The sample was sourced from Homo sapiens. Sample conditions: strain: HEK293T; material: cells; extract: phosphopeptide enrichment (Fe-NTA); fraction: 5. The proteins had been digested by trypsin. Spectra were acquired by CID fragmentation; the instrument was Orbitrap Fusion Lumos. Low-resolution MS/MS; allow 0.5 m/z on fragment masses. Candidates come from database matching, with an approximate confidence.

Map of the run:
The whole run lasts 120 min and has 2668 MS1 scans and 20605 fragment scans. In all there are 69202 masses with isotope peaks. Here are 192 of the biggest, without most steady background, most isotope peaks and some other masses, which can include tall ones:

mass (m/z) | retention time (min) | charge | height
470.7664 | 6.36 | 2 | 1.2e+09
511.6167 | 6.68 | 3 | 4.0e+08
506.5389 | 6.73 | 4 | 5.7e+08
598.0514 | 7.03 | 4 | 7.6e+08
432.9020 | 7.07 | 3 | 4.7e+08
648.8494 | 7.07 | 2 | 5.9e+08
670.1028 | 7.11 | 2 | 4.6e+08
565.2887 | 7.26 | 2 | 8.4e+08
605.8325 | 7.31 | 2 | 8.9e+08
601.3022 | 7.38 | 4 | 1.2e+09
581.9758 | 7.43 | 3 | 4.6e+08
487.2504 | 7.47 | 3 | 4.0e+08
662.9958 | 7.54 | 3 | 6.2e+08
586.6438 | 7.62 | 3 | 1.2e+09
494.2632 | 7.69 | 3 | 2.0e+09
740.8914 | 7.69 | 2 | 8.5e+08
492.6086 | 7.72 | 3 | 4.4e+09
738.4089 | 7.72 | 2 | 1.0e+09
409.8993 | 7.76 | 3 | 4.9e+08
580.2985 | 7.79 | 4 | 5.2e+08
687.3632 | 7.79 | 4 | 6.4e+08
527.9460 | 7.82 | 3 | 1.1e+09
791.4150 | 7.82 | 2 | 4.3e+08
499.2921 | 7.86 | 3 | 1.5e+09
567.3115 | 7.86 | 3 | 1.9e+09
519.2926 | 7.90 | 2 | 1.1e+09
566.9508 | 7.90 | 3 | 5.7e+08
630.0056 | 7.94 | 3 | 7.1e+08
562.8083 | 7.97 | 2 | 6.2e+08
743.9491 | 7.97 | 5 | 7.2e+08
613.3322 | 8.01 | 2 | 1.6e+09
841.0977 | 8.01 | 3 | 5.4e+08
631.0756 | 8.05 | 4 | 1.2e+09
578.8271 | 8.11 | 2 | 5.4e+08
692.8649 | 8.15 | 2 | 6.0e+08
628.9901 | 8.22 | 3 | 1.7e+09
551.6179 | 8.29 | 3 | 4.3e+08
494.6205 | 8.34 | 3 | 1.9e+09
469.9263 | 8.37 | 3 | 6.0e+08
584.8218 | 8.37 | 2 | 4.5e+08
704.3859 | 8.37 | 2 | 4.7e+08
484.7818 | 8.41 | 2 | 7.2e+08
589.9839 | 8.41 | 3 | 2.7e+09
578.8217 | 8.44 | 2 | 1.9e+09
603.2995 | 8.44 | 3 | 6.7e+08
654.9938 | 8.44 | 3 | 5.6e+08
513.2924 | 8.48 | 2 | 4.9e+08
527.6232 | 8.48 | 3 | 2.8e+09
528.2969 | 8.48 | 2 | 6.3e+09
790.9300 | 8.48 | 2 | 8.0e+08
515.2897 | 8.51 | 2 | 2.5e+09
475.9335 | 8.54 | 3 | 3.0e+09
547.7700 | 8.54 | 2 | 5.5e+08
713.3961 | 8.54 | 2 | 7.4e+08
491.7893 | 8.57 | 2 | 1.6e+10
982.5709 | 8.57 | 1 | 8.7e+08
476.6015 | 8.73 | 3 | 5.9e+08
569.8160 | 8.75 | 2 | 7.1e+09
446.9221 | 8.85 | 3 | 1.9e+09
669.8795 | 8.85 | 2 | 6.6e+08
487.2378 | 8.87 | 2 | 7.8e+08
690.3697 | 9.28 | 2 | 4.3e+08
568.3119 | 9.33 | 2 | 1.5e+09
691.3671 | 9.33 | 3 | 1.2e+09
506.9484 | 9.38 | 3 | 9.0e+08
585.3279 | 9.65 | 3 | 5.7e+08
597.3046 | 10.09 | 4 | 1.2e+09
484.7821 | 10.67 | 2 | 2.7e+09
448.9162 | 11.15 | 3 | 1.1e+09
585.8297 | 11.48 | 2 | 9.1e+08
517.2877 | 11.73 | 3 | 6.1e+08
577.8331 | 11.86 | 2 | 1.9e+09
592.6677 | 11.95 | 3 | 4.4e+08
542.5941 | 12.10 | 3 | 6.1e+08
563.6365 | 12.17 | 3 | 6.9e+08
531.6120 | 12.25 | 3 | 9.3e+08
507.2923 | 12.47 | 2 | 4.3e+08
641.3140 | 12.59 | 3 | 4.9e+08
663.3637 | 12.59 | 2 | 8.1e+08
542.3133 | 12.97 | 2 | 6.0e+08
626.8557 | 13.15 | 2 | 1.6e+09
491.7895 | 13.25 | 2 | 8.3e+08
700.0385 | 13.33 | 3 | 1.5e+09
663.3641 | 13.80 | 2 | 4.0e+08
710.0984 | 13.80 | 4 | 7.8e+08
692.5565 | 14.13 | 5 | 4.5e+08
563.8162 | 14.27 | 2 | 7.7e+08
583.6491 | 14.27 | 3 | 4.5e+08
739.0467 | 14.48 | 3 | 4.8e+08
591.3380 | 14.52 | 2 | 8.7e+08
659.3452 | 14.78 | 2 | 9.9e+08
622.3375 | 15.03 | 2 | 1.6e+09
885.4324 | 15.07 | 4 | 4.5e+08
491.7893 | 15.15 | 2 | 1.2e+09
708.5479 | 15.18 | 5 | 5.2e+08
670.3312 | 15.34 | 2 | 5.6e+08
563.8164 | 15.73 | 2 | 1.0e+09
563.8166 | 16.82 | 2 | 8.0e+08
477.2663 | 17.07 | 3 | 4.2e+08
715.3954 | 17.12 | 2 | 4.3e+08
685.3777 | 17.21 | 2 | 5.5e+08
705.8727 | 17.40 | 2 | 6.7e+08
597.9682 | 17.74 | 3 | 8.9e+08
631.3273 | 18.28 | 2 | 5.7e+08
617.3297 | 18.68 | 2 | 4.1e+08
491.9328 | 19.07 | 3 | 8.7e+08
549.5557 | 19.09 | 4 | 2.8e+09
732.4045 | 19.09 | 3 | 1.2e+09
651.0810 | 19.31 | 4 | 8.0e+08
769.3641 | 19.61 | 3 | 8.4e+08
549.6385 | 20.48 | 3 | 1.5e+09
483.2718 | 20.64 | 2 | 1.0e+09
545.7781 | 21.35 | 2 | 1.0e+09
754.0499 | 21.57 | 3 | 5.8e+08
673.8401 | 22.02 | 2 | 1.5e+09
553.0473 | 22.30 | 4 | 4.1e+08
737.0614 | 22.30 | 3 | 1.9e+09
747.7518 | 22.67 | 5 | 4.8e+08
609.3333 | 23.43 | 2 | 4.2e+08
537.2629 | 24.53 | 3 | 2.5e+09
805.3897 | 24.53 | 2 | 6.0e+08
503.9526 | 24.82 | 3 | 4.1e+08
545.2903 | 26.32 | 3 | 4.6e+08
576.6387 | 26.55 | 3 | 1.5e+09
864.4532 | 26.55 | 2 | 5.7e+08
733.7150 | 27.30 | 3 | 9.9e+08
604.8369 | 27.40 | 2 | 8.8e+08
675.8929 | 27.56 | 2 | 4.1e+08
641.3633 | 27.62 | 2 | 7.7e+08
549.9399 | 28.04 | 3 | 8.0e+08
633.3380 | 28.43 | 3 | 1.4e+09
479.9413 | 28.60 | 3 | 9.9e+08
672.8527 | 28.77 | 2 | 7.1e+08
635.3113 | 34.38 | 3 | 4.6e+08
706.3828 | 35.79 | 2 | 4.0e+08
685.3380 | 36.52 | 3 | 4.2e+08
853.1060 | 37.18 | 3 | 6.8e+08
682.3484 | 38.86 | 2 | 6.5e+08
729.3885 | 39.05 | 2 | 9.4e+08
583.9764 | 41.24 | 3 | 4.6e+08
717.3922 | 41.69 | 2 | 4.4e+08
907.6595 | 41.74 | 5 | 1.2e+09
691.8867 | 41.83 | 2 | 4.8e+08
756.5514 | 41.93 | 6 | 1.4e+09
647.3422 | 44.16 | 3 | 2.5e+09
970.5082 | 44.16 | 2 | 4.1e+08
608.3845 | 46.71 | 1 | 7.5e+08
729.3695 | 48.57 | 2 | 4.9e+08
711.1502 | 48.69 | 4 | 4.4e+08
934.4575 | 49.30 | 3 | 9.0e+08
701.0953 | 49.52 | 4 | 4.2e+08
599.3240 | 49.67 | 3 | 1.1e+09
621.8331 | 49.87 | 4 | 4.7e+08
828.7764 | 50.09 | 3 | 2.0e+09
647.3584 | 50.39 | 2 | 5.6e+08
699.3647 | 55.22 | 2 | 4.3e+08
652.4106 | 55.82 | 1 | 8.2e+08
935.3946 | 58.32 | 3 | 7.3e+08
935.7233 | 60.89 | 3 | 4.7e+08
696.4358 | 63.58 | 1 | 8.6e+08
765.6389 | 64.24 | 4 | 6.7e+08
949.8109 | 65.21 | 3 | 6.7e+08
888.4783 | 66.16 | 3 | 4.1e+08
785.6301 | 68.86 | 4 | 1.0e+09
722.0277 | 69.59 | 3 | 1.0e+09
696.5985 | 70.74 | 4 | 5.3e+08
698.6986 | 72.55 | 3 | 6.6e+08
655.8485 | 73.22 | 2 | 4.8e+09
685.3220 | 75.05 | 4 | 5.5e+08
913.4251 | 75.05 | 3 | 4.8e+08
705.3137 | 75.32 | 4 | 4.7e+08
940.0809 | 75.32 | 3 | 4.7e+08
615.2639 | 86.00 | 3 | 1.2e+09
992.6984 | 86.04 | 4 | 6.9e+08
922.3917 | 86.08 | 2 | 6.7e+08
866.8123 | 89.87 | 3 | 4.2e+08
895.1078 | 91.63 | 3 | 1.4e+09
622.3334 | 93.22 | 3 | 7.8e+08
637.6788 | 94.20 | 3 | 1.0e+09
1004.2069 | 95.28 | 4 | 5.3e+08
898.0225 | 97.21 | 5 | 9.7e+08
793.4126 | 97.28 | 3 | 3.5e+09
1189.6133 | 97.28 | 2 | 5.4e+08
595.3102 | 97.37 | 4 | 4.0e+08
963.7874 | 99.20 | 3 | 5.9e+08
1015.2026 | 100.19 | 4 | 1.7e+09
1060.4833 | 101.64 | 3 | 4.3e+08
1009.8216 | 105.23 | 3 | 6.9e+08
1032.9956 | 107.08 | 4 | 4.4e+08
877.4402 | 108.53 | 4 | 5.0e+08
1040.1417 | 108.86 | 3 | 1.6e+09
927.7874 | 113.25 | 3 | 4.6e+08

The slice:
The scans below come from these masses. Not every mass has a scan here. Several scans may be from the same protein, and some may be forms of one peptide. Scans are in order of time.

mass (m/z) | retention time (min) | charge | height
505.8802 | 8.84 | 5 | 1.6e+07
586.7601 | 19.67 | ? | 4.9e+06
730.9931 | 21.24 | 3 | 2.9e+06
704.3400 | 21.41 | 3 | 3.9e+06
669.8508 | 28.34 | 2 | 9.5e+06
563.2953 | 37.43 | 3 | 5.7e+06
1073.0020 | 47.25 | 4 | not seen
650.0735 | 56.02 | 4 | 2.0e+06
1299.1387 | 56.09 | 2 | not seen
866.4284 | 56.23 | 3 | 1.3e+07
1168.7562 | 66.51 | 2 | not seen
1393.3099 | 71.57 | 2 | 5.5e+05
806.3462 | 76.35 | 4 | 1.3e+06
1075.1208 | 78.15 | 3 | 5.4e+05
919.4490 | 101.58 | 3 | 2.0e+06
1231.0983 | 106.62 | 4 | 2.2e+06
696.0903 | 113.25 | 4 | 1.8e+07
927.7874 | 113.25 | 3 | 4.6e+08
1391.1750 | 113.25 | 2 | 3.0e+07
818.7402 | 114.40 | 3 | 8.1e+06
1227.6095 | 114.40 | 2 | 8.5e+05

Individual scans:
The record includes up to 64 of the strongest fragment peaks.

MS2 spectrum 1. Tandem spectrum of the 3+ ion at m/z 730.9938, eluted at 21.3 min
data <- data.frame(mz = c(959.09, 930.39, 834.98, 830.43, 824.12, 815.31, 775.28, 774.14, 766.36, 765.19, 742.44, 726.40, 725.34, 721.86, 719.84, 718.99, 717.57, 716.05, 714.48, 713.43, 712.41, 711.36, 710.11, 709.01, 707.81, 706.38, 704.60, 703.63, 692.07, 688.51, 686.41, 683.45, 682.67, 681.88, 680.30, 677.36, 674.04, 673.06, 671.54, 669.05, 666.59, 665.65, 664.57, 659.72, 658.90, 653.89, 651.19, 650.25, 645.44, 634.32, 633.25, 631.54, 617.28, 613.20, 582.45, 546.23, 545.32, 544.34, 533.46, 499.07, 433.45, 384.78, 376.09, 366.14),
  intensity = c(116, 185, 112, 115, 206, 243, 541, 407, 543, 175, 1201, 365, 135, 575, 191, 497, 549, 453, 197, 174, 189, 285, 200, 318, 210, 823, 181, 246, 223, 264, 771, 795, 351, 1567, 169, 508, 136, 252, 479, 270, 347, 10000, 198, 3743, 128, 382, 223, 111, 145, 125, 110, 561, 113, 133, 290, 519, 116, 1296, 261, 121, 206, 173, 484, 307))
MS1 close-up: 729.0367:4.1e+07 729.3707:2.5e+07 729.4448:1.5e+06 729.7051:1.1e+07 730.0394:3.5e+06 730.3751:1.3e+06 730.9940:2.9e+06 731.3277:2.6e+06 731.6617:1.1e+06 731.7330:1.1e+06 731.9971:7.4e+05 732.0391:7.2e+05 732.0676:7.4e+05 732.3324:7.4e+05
Peak identities: 544.34 -> y3, 711.36 -> y4, 582.45 -> y8^2+, 683.45 -> y10^2+, 546.23 -> b4, 533.46 -> y8-H3PO4^2+, 692.07 -> b12-H3PO4^2+, 775.28 -> b13-H3PO4^2+, 545.32 -> y3 iso1
Suggested sequence: [TMT6plex]-GSGDIS[Phospho]SDSIDHS[Phospho]PAK[TMT6plex]
Reliability: about even, 50%
Competing matches: [TMT6plex]-GSGDIS[Phospho]SDS[Phospho]IDHSPAK[TMT6plex] (less likely, 35%); [TMT6plex]-GSGDISS[Phospho]DSIDHS[Phospho]PAK[TMT6plex] (less likely, 5%)
These differ only in where the modification sits.
Source protein: Histone-lysine N-methyltransferase SUV39H2 (SUV39H2, Q9H5I1)

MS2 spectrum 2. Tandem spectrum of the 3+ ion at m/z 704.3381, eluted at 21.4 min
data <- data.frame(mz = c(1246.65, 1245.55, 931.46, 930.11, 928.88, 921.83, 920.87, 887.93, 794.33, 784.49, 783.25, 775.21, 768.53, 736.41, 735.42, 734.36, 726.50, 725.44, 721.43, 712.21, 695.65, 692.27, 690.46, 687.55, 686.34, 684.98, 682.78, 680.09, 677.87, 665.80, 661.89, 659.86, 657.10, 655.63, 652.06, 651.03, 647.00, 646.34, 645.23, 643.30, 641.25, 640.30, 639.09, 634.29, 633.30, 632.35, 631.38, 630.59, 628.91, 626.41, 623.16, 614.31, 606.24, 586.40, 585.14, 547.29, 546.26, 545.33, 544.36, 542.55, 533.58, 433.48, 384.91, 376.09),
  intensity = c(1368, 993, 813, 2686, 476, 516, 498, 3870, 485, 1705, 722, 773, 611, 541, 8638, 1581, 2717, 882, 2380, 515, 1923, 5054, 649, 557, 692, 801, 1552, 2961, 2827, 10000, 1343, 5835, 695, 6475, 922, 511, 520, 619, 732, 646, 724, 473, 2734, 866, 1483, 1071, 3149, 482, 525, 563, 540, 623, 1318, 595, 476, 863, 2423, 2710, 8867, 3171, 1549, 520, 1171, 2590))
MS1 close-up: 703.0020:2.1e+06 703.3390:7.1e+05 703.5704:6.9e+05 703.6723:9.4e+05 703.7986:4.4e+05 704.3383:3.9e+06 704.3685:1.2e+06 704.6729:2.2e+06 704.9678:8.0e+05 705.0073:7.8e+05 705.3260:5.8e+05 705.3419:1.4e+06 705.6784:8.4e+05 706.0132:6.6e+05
Peak identities: 544.36 -> y3, 631.38 -> y4, 768.53 -> y5, 384.91 -> y5^2+, 542.55 -> y8^2+, 784.49 -> b13^2+, 677.87 -> y11-H3PO4^2+, 734.36 -> y12-H3PO4^2+, 641.25 -> b5-H2O, 1245.55 -> b11-H3PO4, 692.27 -> b12-H3PO4^2+, 735.42 -> b13-H3PO4^2+, 545.33 -> y3 iso1, 632.35 -> y4 iso1
Suggested sequence: [TMT6plex]-GSGDISS[Phospho]DSIDHSPAK[TMT6plex]
Reliability: about even, 40%
Competing matches: [TMT6plex]-GSGDIS[Phospho]SDSIDHSPAK[TMT6plex] (less likely, 35%); [TMT6plex]-GSGDISSDS[Phospho]IDHSPAK[TMT6plex] (less likely, 25%)
These differ only in where the modification sits.
Source protein: Histone-lysine N-methyltransferase SUV39H2 (SUV39H2, Q9H5I1)

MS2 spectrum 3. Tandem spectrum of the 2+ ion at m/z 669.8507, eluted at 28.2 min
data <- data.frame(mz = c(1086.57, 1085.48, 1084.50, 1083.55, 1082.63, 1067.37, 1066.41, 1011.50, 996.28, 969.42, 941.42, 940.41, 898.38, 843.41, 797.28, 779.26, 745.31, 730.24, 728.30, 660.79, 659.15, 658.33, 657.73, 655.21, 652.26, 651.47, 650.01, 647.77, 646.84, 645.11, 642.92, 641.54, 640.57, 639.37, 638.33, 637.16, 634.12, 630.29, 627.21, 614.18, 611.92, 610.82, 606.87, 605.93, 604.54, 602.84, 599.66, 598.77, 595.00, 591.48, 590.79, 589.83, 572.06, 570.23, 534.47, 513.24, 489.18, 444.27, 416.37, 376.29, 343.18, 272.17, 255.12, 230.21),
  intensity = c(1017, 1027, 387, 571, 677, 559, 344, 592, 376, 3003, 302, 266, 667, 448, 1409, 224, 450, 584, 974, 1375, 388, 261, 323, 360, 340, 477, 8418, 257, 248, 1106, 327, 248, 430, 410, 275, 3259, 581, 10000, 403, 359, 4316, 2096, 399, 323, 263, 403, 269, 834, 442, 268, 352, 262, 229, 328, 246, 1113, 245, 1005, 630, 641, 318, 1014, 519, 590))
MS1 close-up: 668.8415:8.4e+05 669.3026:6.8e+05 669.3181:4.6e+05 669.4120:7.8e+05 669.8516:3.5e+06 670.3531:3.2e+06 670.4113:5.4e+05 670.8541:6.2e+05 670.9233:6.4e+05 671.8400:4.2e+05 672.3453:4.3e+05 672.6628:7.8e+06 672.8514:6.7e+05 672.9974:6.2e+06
Peak identities: 272.17 -> y2, 489.18 -> b3, 843.41 -> b6, 255.12 -> y2-NH3, 639.37 -> y6-H3PO4, 940.41 -> y9-H3PO4, 969.42 -> b8-H3PO4, 660.79 -> precursor-H2O^2+
Suggested sequence: [TMT6plex]-ASTLQLGS[Phospho]PR
Reliability: highly likely, 90%
Competing matches: n/a
Source protein: FAST kinase domain-containing protein 5, mitochondrial (FASTKD5, Q7L8L6)

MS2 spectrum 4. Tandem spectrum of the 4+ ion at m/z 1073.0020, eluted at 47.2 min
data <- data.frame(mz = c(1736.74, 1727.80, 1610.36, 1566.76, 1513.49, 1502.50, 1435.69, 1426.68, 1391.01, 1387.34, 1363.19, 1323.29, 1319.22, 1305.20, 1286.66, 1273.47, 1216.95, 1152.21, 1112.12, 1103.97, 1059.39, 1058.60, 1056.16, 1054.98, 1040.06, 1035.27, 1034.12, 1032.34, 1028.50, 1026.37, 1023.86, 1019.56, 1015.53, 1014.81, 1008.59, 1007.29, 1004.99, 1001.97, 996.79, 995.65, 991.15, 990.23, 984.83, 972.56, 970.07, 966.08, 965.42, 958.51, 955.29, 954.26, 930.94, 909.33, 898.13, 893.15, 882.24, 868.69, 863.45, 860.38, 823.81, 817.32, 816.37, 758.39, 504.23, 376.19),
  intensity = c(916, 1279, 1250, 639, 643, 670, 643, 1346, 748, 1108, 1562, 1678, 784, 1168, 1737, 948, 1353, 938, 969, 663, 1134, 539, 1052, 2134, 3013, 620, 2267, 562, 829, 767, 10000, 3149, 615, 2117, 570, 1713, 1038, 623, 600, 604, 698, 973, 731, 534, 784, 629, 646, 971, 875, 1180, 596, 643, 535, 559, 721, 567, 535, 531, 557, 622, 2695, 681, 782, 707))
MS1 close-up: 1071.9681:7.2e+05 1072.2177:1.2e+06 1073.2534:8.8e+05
Peak identities: 376.19 -> y1, 504.23 -> y2, 816.37 -> y5, 1286.66 -> y9, 758.39 -> y11^2+, 1112.12 -> y27^3+, 868.69 -> b6, 1323.29 -> b22^2+, 1387.34 -> b23^2+, 965.42 -> y6-H2O, 972.56 -> y7-H3PO4, 1059.39 -> y8-H3PO4, 1727.80 -> b29-H2O^2+, 1273.47 -> b21^2+ or y21-H3PO4^2+, 1736.74 -> b29^2+ or b30-H3PO4^2+, 817.32 -> y5 iso1
Suggested sequence: [TMT6plex]-AQNLPDSSPTQNYISM[Oxidation]HSSQNVQTQESSS[Phospho]PQSQK[TMT6plex] at M+1
Reliability: about even, 50%
Competing matches: [TMT6plex]-AQNLPDSSPTQNYISM[Oxidation]HSSQNVQTQES[Phospho]SSPQSQK[TMT6plex] at M+1 (less likely, 10%); [TMT6plex]-AQNLPDSSPTQNYISM[Oxidation]HSSQNVQTQESS[Phospho]SPQSQK[TMT6plex] at M+1 (less likely, 5%); [TMT6plex]-AQNLPDSS[Phospho]PTQNYISM[Oxidation]HSSQNVQTQESSSPQSQK[TMT6plex] at M+1 (less likely, 5%); another sequence or form (less likely, 30%)
These differ only in where the modification sits.
Source protein: Glutamine and serine-rich protein 1 (QSER1, Q2KHR3), if the peptide is right

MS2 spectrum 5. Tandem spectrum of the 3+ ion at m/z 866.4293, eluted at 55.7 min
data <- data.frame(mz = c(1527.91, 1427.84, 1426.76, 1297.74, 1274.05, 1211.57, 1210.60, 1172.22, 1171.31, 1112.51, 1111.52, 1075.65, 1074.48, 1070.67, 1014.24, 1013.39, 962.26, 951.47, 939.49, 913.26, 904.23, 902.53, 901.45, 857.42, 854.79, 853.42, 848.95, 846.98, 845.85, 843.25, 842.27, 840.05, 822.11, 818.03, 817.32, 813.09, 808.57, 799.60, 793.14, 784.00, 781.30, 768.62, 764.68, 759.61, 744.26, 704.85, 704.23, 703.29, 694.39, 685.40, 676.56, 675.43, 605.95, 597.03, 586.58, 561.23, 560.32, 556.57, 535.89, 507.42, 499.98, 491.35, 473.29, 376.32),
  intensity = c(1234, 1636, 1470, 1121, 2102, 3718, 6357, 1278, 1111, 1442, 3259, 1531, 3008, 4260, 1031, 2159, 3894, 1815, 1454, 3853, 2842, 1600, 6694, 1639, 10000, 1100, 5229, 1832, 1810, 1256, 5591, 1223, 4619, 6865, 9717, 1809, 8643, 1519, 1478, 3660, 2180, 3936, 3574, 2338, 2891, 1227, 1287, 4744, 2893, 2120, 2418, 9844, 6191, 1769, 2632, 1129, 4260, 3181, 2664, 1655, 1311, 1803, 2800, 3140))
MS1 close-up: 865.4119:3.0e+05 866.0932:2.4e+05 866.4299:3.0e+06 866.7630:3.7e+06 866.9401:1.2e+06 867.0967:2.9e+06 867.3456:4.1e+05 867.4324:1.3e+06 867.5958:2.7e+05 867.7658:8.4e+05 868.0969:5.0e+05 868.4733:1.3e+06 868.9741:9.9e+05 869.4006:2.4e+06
Peak identities: 376.32 -> y1, 491.35 -> y2, 675.43 -> y4, 842.27 -> y5, 1013.39 -> y7, 507.42 -> y7^2+, 1070.67 -> y8, 535.89 -> y8^2+, 1171.31 -> y9, 694.39 -> y11^2+, 848.95 -> y14^2+, 703.29 -> b5, 901.45 -> b7, 1210.60 -> b10, 605.95 -> b10^2+, 1297.74 -> b11, 1426.76 -> b12, 1527.91 -> b13, 764.68 -> b13^2+, 793.14 -> b14^2+, 962.26 -> b17^2+, 840.05 -> y14-H2O^2+, 597.03 -> b10-H2O^2+, 704.85 -> b12-H2O^2+, 784.00 -> b14-H2O^2+, 913.26 -> b17-H3PO4^2+, 473.29 -> a3 or y2-H2O, 685.40 -> b5-H2O or y11-H2O^2+, 744.26 -> y5-H3PO4 or y12^2+, 1111.52 -> b9 or b20^2+, 676.56 -> y4 iso1, 704.23 -> b5 iso1, 843.25 -> y5 iso1, 902.53 -> b7 iso1, 1014.24 -> y7 iso1, 1211.57 -> b10 iso1, 1427.84 -> b12 iso1
Suggested sequence: [TMT6plex]-PSSTTPTPLVSETGGNS[Phospho]PSDK[TMT6plex]
Reliability: almost certain, 98%
Competing matches: n/a
Source protein: Glutamine and serine-rich protein 1 (QSER1, Q2KHR3)

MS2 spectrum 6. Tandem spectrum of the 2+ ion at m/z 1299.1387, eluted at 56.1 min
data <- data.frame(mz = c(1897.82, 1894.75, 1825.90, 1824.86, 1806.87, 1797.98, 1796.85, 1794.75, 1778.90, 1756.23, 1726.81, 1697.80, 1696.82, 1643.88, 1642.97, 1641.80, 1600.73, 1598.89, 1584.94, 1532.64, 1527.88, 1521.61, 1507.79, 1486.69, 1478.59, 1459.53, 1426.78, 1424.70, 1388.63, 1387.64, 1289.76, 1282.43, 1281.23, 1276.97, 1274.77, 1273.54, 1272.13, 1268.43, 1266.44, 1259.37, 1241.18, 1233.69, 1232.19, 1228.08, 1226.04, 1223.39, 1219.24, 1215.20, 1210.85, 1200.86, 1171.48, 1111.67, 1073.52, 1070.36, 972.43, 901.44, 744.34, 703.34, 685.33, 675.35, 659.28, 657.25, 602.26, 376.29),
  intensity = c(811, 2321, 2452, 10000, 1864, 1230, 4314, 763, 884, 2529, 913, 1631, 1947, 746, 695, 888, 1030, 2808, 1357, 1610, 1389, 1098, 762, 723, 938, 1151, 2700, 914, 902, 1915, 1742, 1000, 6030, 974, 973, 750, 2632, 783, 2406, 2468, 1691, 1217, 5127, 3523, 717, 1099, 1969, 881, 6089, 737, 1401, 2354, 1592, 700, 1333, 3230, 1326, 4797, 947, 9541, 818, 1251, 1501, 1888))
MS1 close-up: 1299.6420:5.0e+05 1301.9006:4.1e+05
The same neutral mass as scan 5, at another charge and at about the same time. Shared peaks include that scan's b7, b10, b12, b13, y1, y4, y8 and y9.
Peak identities: 376.29 -> y1, 675.35 -> y4, 1070.36 -> y8, 1171.48 -> y9, 1387.64 -> y11, 1486.69 -> y12, 1696.82 -> y14, 1894.75 -> y16, 602.26 -> b4, 703.34 -> b5, 901.44 -> b7, 1111.67 -> b9, 1210.85 -> b10, 1426.78 -> b12, 1527.88 -> b13, 1584.94 -> b14, 1641.80 -> b15, 744.34 -> y5-H3PO4, 972.43 -> y8-H3PO4, 1073.52 -> y9-H3PO4, 1289.76 -> y11-H3PO4, 1598.89 -> y14-H3PO4, 1796.85 -> y16-H3PO4, 1897.82 -> y17-H3PO4, 685.33 -> b5-H2O, 1824.86 -> b17-H3PO4, 1642.97 -> b15 iso1, 1697.80 -> y14 iso1, 1825.90 -> b17-H3PO4 iso1
Suggested sequence: [TMT6plex]-PSSTTPTPLVSETGGNS[Phospho]PSDK[TMT6plex]
Reliability: highly likely, 95%
Competing matches: n/a
Source protein: Glutamine and serine-rich protein 1 (QSER1, Q2KHR3)

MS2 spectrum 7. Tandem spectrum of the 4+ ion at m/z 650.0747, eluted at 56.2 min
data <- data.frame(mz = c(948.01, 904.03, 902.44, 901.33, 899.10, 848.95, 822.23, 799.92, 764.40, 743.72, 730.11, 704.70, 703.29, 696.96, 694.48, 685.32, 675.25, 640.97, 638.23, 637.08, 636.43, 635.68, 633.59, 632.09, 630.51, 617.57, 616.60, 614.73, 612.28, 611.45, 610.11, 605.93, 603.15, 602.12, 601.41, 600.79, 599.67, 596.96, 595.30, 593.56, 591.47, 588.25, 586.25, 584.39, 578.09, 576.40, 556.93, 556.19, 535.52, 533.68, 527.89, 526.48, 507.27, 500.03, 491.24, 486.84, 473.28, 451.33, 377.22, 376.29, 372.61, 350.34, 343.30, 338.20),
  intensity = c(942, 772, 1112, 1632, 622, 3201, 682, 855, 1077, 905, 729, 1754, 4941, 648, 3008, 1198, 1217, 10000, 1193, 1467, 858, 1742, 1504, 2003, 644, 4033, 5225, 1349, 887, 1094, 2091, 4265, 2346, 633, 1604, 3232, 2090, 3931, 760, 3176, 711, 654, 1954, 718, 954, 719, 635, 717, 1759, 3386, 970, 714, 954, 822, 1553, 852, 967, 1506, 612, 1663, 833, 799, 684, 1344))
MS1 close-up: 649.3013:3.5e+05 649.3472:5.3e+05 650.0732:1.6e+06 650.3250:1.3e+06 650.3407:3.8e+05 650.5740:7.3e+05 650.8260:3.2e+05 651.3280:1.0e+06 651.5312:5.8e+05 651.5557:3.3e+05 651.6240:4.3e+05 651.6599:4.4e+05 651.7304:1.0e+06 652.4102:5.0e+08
The same neutral mass as scan 5, in a different charge state and at about the same time. Shared peaks include scan 5's b10^2+, b13^2+, y1, y2, y4, y7^2+, y11^2+ and y14^2+.
Peak identities: 376.29 -> y1, 491.24 -> y2, 578.09 -> y3, 675.25 -> y4, 338.20 -> y4^2+, 507.27 -> y7^2+, 694.48 -> y11^2+, 743.72 -> y12^2+, 848.95 -> y14^2+, 948.01 -> y16^2+, 703.29 -> b5, 901.33 -> b7, 605.93 -> b10^2+, 764.40 -> b13^2+, 899.10 -> y16-H3PO4^2+, 584.39 -> b4-H2O, 596.96 -> b10-H2O^2+, 473.28 -> a3 or y2-H2O, 685.32 -> b5-H2O or y11-H2O^2+, 377.22 -> y1 iso1, 902.44 -> b7 iso1
Suggested sequence: [TMT6plex]-PSSTTPTPLVSETGGNS[Phospho]PSDK[TMT6plex]
Reliability: almost certain, 99%
Competing matches: n/a
Source protein: Glutamine and serine-rich protein 1 (QSER1, Q2KHR3)

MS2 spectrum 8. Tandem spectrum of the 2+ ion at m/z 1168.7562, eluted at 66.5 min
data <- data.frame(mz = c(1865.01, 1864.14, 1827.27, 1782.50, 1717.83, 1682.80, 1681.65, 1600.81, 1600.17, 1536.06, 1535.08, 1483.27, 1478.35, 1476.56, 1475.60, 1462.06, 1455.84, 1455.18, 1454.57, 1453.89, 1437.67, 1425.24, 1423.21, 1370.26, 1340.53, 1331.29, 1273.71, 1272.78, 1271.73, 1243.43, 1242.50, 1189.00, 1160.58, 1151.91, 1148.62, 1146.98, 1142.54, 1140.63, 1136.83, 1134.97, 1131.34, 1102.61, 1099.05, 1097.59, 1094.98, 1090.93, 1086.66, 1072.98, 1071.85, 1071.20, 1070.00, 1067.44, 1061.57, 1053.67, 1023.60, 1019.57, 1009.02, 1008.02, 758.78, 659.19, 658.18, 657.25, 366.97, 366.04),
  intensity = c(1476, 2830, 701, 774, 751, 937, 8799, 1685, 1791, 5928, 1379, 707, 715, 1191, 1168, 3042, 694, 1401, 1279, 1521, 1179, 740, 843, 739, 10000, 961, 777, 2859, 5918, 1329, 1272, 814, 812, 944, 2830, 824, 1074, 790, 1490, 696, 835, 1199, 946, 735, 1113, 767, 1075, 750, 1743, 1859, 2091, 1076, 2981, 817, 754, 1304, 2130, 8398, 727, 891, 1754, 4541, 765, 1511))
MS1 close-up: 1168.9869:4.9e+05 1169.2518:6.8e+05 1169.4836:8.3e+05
Peak identities: no ion series assigned
Suggested sequence: unknown

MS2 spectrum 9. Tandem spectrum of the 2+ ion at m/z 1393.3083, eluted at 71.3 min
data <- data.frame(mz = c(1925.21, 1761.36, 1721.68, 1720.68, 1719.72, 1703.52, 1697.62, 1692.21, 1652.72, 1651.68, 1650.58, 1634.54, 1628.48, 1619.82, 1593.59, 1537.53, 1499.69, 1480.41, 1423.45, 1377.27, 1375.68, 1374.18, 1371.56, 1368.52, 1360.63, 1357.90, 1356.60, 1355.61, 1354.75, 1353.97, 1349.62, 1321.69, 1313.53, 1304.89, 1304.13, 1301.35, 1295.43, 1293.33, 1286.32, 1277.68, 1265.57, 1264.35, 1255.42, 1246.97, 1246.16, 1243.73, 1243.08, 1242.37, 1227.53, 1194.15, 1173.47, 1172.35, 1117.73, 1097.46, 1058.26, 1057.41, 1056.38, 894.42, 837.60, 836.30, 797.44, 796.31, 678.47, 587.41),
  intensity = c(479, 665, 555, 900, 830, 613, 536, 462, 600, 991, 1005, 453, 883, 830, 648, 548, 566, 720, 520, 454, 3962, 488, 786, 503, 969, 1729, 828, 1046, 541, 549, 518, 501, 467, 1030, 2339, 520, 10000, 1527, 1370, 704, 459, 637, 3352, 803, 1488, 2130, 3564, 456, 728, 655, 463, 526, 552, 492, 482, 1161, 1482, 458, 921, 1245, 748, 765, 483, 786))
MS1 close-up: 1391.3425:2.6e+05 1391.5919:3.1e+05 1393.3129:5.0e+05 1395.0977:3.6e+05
Peak identities: no ion series assigned
Suggested sequence: none found

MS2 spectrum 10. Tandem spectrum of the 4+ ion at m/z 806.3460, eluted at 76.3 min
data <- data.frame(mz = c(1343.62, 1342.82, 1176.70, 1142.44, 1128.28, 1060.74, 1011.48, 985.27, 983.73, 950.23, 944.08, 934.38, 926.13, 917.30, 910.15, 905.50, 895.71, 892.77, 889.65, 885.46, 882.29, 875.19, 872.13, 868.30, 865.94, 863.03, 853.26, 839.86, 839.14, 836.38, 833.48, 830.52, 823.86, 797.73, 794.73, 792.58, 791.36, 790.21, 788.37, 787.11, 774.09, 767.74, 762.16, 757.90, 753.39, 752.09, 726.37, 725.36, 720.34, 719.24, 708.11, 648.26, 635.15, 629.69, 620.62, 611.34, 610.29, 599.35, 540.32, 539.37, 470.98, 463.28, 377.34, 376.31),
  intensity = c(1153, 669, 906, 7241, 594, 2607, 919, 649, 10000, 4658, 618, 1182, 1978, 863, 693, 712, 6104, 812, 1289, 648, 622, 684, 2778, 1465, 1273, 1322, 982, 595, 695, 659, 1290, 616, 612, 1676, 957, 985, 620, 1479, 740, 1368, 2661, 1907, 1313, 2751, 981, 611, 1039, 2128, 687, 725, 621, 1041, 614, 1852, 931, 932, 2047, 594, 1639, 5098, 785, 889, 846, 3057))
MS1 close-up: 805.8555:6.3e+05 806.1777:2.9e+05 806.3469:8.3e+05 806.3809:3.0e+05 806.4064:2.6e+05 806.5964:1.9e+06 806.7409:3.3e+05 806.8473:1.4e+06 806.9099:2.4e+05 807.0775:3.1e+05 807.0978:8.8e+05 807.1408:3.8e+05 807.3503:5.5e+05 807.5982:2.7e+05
Peak identities: 376.31 -> y1, 539.37 -> y2, 610.29 -> y3, 725.36 -> y4, 853.26 -> y5, 470.98 -> y6^2+, 910.15 -> y14^2+, 868.30 -> b12^2+, 926.13 -> b13^2+, 983.73 -> b14^2+, 1060.74 -> b16^2+, 1142.44 -> b17^2+, 1342.82 -> b21^2+, 905.50 -> b6-H2O, 934.38 -> b14-H3PO4^2+, 1011.48 -> b16-H3PO4^2+, 1176.70 -> b18-H2O^2+, 377.34 -> y1 iso1, 540.32 -> y2 iso1, 611.34 -> y3 iso1, 726.37 -> y4 iso1
Suggested sequence: [TMT6plex]-NLEHLSS[Phospho]FS[Phospho]SDEDDPGYSQDAYK[TMT6plex]
Reliability: less likely, 20%
Competing matches: [TMT6plex]-NLEHLSS[Phospho]FSS[Phospho]DEDDPGYSQDAYK[TMT6plex] (less likely, 15%); [TMT6plex]-NLEHLS[Phospho]S[Phospho]FSSDEDDPGYSQDAYK[TMT6plex] (less likely, 15%); [TMT6plex]-NLEHLS[Phospho]SFS[Phospho]SDEDDPGYSQDAYK[TMT6plex] (less likely, 15%); another sequence or form (less likely, 35%)
These differ only in where the modification sits.
Source protein: Glutamine and serine-rich protein 1 (QSER1, Q2KHR3), if the peptide is right

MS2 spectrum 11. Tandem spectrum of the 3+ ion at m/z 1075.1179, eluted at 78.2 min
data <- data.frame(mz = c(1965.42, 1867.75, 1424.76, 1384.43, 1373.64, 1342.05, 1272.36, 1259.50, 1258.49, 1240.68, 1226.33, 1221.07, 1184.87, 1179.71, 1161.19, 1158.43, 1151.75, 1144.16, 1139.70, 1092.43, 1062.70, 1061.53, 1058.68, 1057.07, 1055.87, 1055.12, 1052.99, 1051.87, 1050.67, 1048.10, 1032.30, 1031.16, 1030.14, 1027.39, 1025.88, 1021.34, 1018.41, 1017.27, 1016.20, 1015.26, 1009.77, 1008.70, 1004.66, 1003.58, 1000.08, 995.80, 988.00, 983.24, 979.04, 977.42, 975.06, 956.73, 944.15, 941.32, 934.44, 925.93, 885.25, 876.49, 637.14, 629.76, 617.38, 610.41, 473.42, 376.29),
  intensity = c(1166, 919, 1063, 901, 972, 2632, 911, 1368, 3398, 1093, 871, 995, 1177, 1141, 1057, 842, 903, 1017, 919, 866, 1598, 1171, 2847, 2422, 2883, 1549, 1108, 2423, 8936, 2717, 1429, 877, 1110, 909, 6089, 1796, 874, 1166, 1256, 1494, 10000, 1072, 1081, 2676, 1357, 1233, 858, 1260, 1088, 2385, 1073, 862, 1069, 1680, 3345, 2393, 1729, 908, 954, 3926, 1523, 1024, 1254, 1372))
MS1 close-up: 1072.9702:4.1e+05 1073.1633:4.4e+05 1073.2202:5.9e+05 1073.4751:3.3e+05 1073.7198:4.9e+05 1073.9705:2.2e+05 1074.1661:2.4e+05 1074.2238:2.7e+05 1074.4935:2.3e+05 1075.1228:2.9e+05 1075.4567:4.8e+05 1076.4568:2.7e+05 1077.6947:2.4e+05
Peak identities: 376.29 -> y1, 610.41 -> y3, 941.32 -> y6, 1258.49 -> y9, 629.76 -> y9^2+, 1373.64 -> y10, 1384.43 -> y21^2+, 1003.58 -> b6, 925.93 -> b13^2+, 1032.30 -> b15^2+, 1424.76 -> b22^2+, 1139.70 -> b8-H3PO4, 1867.75 -> b14-H3PO4, 934.44 -> b14-H3PO4^2+, 983.24 -> b14^2+ or b15-H3PO4^2+, 1004.66 -> b6 iso1, 1259.50 -> y9 iso1
Suggested sequence: [TMT6plex]-NLEHLS[Phospho]SFS[Phospho]SDEDDPGYSQ[Deamidated]DAYK[TMT6plex]
Reliability: more likely than not, 70%
Competing matches: another sequence or form (less likely, 30%)
Source protein: Glutamine and serine-rich protein 1 (QSER1, Q2KHR3), if the peptide is right

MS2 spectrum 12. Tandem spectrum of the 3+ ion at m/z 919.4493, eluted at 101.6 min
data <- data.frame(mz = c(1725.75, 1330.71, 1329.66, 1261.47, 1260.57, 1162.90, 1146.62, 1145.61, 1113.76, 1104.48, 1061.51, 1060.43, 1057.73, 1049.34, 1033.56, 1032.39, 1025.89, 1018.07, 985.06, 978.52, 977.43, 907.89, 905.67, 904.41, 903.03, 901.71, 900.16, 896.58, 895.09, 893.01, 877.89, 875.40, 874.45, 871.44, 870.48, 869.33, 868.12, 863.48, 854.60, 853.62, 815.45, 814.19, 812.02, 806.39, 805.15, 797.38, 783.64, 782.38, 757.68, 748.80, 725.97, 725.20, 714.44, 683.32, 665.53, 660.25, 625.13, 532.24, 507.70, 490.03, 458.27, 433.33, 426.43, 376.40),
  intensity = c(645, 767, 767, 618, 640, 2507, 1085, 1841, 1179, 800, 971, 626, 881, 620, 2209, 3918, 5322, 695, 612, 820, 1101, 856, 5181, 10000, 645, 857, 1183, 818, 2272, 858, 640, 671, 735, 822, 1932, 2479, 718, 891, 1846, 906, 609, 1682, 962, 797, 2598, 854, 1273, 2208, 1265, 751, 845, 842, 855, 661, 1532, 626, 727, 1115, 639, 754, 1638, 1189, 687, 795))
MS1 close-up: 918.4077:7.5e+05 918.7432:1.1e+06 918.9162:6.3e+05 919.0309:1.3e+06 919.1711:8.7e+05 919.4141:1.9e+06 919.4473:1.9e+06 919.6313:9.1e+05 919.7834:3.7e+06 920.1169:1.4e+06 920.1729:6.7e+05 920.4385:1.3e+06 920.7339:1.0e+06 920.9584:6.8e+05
Peak identities: 433.33 -> y3, 532.24 -> y4, 660.25 -> y5, 904.41 -> y7, 1032.39 -> y8, 748.80 -> y12^2+, 458.27 -> b2, 683.32 -> b4, 782.38 -> b5, 869.33 -> b6, 1260.57 -> b9, 714.44 -> b10^2+, 1162.90 -> b18^2+, 877.89 -> b14-H3PO4^2+, 1113.76 -> b18-H3PO4^2+, 665.53 -> y11^2+ or b10-H3PO4^2+, 757.68 -> b12-H3PO4^2+ or y13-H3PO4^2+, 797.38 -> b12-H2O^2+ or y13-H2O^2+, 814.19 -> b13-H3PO4^2+ or y14-H3PO4^2+, 1145.61 -> b8 or y9, 1033.56 -> y8 iso1, 1261.47 -> b9 iso1
Suggested sequence: [TMT6plex]-EVPQVSYLDS[Phospho]PSLQPFQVEER
Reliability: more likely than not, 80%
Competing matches: [TMT6plex]-EVPQVS[Phospho]YLDSPSLQPFQVEER (less likely, 10%); [TMT6plex]-EVPQVSYLDSPS[Phospho]LQPFQVEER (less likely, 5%)
These differ only in where the modification sits.
Source protein: Zinc finger protein 496 (ZNF496, Q96IT1)

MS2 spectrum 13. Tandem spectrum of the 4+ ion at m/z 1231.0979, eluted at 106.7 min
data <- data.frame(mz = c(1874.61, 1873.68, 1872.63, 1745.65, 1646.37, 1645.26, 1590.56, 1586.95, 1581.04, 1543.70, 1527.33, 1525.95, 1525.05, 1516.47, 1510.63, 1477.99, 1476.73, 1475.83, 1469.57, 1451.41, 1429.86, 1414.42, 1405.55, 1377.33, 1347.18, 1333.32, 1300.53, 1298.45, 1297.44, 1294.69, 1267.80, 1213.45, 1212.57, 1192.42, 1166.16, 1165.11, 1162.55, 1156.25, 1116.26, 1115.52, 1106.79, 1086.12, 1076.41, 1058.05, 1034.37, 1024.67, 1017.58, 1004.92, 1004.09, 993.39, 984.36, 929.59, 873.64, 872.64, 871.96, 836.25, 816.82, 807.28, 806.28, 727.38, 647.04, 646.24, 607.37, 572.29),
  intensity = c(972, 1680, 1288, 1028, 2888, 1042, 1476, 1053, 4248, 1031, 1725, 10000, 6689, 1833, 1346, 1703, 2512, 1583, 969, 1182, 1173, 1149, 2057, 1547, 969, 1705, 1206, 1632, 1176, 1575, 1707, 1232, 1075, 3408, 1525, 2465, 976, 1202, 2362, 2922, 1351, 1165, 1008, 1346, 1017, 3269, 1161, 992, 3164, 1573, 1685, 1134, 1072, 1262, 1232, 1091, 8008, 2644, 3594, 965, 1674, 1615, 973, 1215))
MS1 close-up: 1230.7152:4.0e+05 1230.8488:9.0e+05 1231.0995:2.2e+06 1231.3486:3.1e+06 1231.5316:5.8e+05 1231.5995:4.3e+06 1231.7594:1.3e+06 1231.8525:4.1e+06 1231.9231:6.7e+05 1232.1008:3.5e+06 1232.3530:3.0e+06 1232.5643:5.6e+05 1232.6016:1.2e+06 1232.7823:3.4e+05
Peak identities: 727.38 -> y4, 1333.32 -> y21^2+, 1525.05 -> y25^2+, 1645.26 -> y27^2+, 806.28 -> b5, 1034.37 -> b7, 1162.55 -> b8, 1451.41 -> b24^2+, 984.36 -> y6 or y25-H3PO4^3+
Suggested sequence: [TMT6plex]-QEDGFPMQELQVLQPQASLESSTQRLS[Phospho]DGEINAQESTYK[TMT6plex] at M+1
Reliability: less likely, 15%
Competing matches: [TMT6plex]-QEDGFPMQELQVLQPQASLESSTQRLSDGEINAQES[Phospho]TYK[TMT6plex] at M+1 (less likely, 15%); [TMT6plex]-QEDGFPMQELQVLQPQAS[Phospho]LESSTQRLSDGEINAQESTYK[TMT6plex] at M+1 (less likely, 10%); [TMT6plex]-QEDGFPMQELQVLQPQASLES[Phospho]STQRLSDGEINAQESTYK[TMT6plex] at M+1 (less likely, 10%); another sequence or form (about even, 50%)
These differ only in where the modification sits.
Source protein: Glutamine and serine-rich protein 1 (QSER1, Q2KHR3), if the peptide is right

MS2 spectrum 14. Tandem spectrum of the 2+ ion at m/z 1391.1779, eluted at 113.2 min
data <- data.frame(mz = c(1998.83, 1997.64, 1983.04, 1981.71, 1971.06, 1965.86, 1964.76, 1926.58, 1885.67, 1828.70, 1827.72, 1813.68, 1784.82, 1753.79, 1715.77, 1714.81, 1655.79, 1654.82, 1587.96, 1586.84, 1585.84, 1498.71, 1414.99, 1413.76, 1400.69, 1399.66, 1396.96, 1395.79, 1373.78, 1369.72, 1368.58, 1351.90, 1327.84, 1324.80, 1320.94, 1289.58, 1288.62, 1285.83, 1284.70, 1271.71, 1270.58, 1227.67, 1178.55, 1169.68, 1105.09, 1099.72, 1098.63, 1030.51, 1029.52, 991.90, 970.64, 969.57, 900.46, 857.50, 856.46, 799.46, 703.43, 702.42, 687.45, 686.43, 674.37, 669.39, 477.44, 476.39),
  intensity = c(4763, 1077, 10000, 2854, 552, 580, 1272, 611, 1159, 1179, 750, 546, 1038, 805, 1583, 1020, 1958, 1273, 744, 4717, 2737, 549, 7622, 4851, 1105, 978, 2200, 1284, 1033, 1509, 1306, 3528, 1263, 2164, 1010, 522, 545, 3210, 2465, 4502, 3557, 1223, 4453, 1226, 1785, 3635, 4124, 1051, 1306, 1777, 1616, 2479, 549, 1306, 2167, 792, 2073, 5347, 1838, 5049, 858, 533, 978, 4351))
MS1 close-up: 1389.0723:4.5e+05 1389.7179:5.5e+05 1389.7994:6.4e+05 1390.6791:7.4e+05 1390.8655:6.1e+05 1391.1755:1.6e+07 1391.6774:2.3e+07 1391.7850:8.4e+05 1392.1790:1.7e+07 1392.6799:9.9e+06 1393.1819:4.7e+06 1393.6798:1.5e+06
Peak identities: 686.43 -> y6, 856.46 -> y8, 969.57 -> y9, 1098.63 -> y10, 1227.67 -> y11, 1284.70 -> y12, 1413.76 -> y13, 1585.84 -> y15, 1983.04 -> y18, 702.42 -> b4, 900.46 -> b6, 1029.52 -> b7, 1368.58 -> b10, 669.39 -> y6-NH3, 1395.79 -> y13-H2O, 1654.82 -> y16-H3PO4, 1178.55 -> b8-H2O, 1270.58 -> b10-H3PO4, 1399.66 -> b11-H3PO4, 1714.81 -> b14-H3PO4, 1827.72 -> b15-H3PO4, 1964.76 -> b16-H2O, 674.37 -> a4, 476.39 -> y4 or b2, 991.90 -> y18^2+ or y19-H3PO4^2+, 687.45 -> y6 iso1, 703.43 -> b4 iso1, 857.50 -> y8 iso1, 970.64 -> y9 iso1, 1030.51 -> b7 iso1, 1099.72 -> y10 iso1
Suggested sequence: [TMT6plex]-VFPEPTES[Phospho]GDEGEELGLPLLSTR
Reliability: highly likely, 95%
Competing matches: n/a
Source protein: Telomerase Cajal body protein 1 (WRAP53, Q9BUR4)

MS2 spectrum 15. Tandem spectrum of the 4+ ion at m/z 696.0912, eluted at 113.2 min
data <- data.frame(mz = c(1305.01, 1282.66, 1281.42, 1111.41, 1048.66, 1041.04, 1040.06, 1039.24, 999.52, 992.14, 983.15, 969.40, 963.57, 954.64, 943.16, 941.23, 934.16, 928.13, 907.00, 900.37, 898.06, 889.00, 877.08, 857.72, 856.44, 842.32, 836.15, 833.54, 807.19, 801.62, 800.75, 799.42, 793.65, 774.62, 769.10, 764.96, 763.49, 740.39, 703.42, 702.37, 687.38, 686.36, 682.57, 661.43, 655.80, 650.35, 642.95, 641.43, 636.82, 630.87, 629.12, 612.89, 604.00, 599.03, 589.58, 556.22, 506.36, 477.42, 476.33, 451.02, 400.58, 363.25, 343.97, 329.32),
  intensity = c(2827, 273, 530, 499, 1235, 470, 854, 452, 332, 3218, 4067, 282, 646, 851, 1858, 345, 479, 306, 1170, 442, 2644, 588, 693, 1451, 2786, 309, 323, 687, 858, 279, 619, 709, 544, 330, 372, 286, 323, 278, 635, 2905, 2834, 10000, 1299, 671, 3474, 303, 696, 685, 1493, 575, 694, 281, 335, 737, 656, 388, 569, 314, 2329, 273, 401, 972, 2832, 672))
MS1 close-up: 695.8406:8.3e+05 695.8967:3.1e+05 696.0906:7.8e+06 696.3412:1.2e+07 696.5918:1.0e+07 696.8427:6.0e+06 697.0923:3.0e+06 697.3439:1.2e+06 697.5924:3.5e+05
Same neutral mass as scan 14, at another charge and at about the same time. The peaks in common include that scan's b4, b6, y6 and y8.
Peak identities: 363.25 -> y3, 686.36 -> y6, 343.97 -> y6^2+, 856.44 -> y8, 642.95 -> y12^2+, 764.96 -> y14^2+, 877.08 -> y16^2+, 329.32 -> b1, 702.37 -> b4, 900.37 -> b6, 842.32 -> b13^2+, 907.00 -> b14^2+, 963.57 -> b15^2+, 1048.66 -> b17^2+, 857.72 -> b14-H3PO4^2+, 898.06 -> b14-H2O^2+, 954.64 -> b15-H2O^2+, 999.52 -> b17-H3PO4^2+, 476.33 -> y4 or b2, 943.16 -> b16-H3PO4^2+ or y18-H3PO4^2+, 983.15 -> b16-H2O^2+ or y18-H2O^2+, 992.14 -> y18^2+ or b16^2+, 687.38 -> y6 iso1, 703.42 -> b4 iso1
Suggested sequence: [TMT6plex]-VFPEPTES[Phospho]GDEGEELGLPLLSTR
Reliability: more likely than not, 75%
Competing matches: [TMT6plex]-VFPEPT[Phospho]ESGDEGEELGLPLLSTR (less likely, 20%)
These differ only in where the modification sits.
Source protein: Telomerase Cajal body protein 1 (WRAP53, Q9BUR4)

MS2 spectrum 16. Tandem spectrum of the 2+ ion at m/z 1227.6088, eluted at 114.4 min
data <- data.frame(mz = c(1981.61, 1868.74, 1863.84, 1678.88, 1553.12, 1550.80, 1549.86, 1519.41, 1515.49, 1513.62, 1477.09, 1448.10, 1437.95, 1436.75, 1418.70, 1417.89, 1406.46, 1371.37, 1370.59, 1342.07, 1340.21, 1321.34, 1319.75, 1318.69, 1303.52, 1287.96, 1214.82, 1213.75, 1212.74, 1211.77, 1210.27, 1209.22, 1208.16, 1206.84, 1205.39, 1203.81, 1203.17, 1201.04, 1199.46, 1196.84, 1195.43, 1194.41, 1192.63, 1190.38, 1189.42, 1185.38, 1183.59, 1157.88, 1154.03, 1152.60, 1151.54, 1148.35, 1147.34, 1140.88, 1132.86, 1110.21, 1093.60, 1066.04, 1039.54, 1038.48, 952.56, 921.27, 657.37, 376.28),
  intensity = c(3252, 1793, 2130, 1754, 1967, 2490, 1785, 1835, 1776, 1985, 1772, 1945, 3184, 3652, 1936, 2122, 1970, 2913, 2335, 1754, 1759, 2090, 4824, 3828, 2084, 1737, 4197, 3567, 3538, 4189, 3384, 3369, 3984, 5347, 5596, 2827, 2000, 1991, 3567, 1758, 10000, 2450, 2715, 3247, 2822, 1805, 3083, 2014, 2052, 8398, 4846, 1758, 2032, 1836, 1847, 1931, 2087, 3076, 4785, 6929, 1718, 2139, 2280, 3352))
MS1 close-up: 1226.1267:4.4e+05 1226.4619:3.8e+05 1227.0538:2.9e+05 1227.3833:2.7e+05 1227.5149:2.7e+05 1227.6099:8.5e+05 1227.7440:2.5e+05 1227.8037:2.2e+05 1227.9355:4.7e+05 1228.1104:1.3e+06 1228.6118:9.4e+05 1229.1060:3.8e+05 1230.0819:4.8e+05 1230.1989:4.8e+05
Peak identities: 376.28 -> y1, 1038.48 -> y7, 1151.54 -> y8, 1436.75 -> y11, 1549.86 -> y12, 1066.04 -> y18^2+, 1190.38 -> b11, 1303.52 -> b12, 1318.69 -> b13-H3PO4, 1039.54 -> y7 iso1, 1437.95 -> y11 iso1
Suggested sequence: [Acetyl]-S[Phospho]DPAVNAQLDGIISDFEALK[TMT6plex]
Reliability: highly likely, 90%
Competing matches: n/a
Source protein: Isoform 5 of Septin-9 (SEPTIN9, Q9UHD8-5)

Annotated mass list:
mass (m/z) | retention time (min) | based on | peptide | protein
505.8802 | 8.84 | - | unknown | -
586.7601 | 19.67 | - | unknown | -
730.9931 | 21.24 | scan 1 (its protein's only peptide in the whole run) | [TMT6plex]-GSGDIS[Phospho]SDSIDHS[Phospho]PAK[TMT6plex] (site uncertain) | SUV39H2 (rests on one peptide)
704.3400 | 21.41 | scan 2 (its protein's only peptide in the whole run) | [TMT6plex]-GSGDISS[Phospho]DSIDHSPAK[TMT6plex] (site uncertain) | SUV39H2 (rests on one peptide)
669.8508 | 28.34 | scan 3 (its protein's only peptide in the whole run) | [TMT6plex]-ASTLQLGS[Phospho]PR | FASTKD5 (rests on one peptide)
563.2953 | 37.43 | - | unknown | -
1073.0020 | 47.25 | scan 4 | [TMT6plex]-AQNLPDSSPTQNYISM[Oxidation]HSSQNVQTQESSS[Phospho]PQSQK[TMT6plex] at M+1 (uncertain) | QSER1, if the peptide is right
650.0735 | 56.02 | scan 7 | [TMT6plex]-PSSTTPTPLVSETGGNS[Phospho]PSDK[TMT6plex] | QSER1
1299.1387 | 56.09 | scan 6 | [TMT6plex]-PSSTTPTPLVSETGGNS[Phospho]PSDK[TMT6plex] | QSER1
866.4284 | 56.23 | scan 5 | [TMT6plex]-PSSTTPTPLVSETGGNS[Phospho]PSDK[TMT6plex] | QSER1
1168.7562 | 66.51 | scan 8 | unknown | -
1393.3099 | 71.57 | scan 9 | unknown | -
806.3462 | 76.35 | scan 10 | [TMT6plex]-NLEHLSS[Phospho]FS[Phospho]SDEDDPGYSQDAYK[TMT6plex] (only a guess) | QSER1, if the peptide is right
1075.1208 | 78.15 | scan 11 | [TMT6plex]-NLEHLS[Phospho]SFS[Phospho]SDEDDPGYSQ[Deamidated]DAYK[TMT6plex] (uncertain) | QSER1, if the peptide is right
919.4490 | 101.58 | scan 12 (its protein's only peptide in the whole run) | [TMT6plex]-EVPQVSYLDS[Phospho]PSLQPFQVEER (site uncertain) | ZNF496 (rests on one peptide)
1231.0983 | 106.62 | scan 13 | [TMT6plex]-QEDGFPMQELQVLQPQASLESSTQRLS[Phospho]DGEINAQESTYK[TMT6plex] at M+1 (only a guess) | QSER1, if the peptide is right
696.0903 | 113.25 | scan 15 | [TMT6plex]-VFPEPTES[Phospho]GDEGEELGLPLLSTR (site uncertain) | WRAP53
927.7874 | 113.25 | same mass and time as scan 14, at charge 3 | [TMT6plex]-VFPEPTES[Phospho]GDEGEELGLPLLSTR | WRAP53
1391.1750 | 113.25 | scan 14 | [TMT6plex]-VFPEPTES[Phospho]GDEGEELGLPLLSTR | WRAP53
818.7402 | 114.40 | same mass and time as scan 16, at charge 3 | [Acetyl]-S[Phospho]DPAVNAQLDGIISDFEALK[TMT6plex] | SEPTIN9
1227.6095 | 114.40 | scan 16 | [Acetyl]-S[Phospho]DPAVNAQLDGIISDFEALK[TMT6plex] | SEPTIN9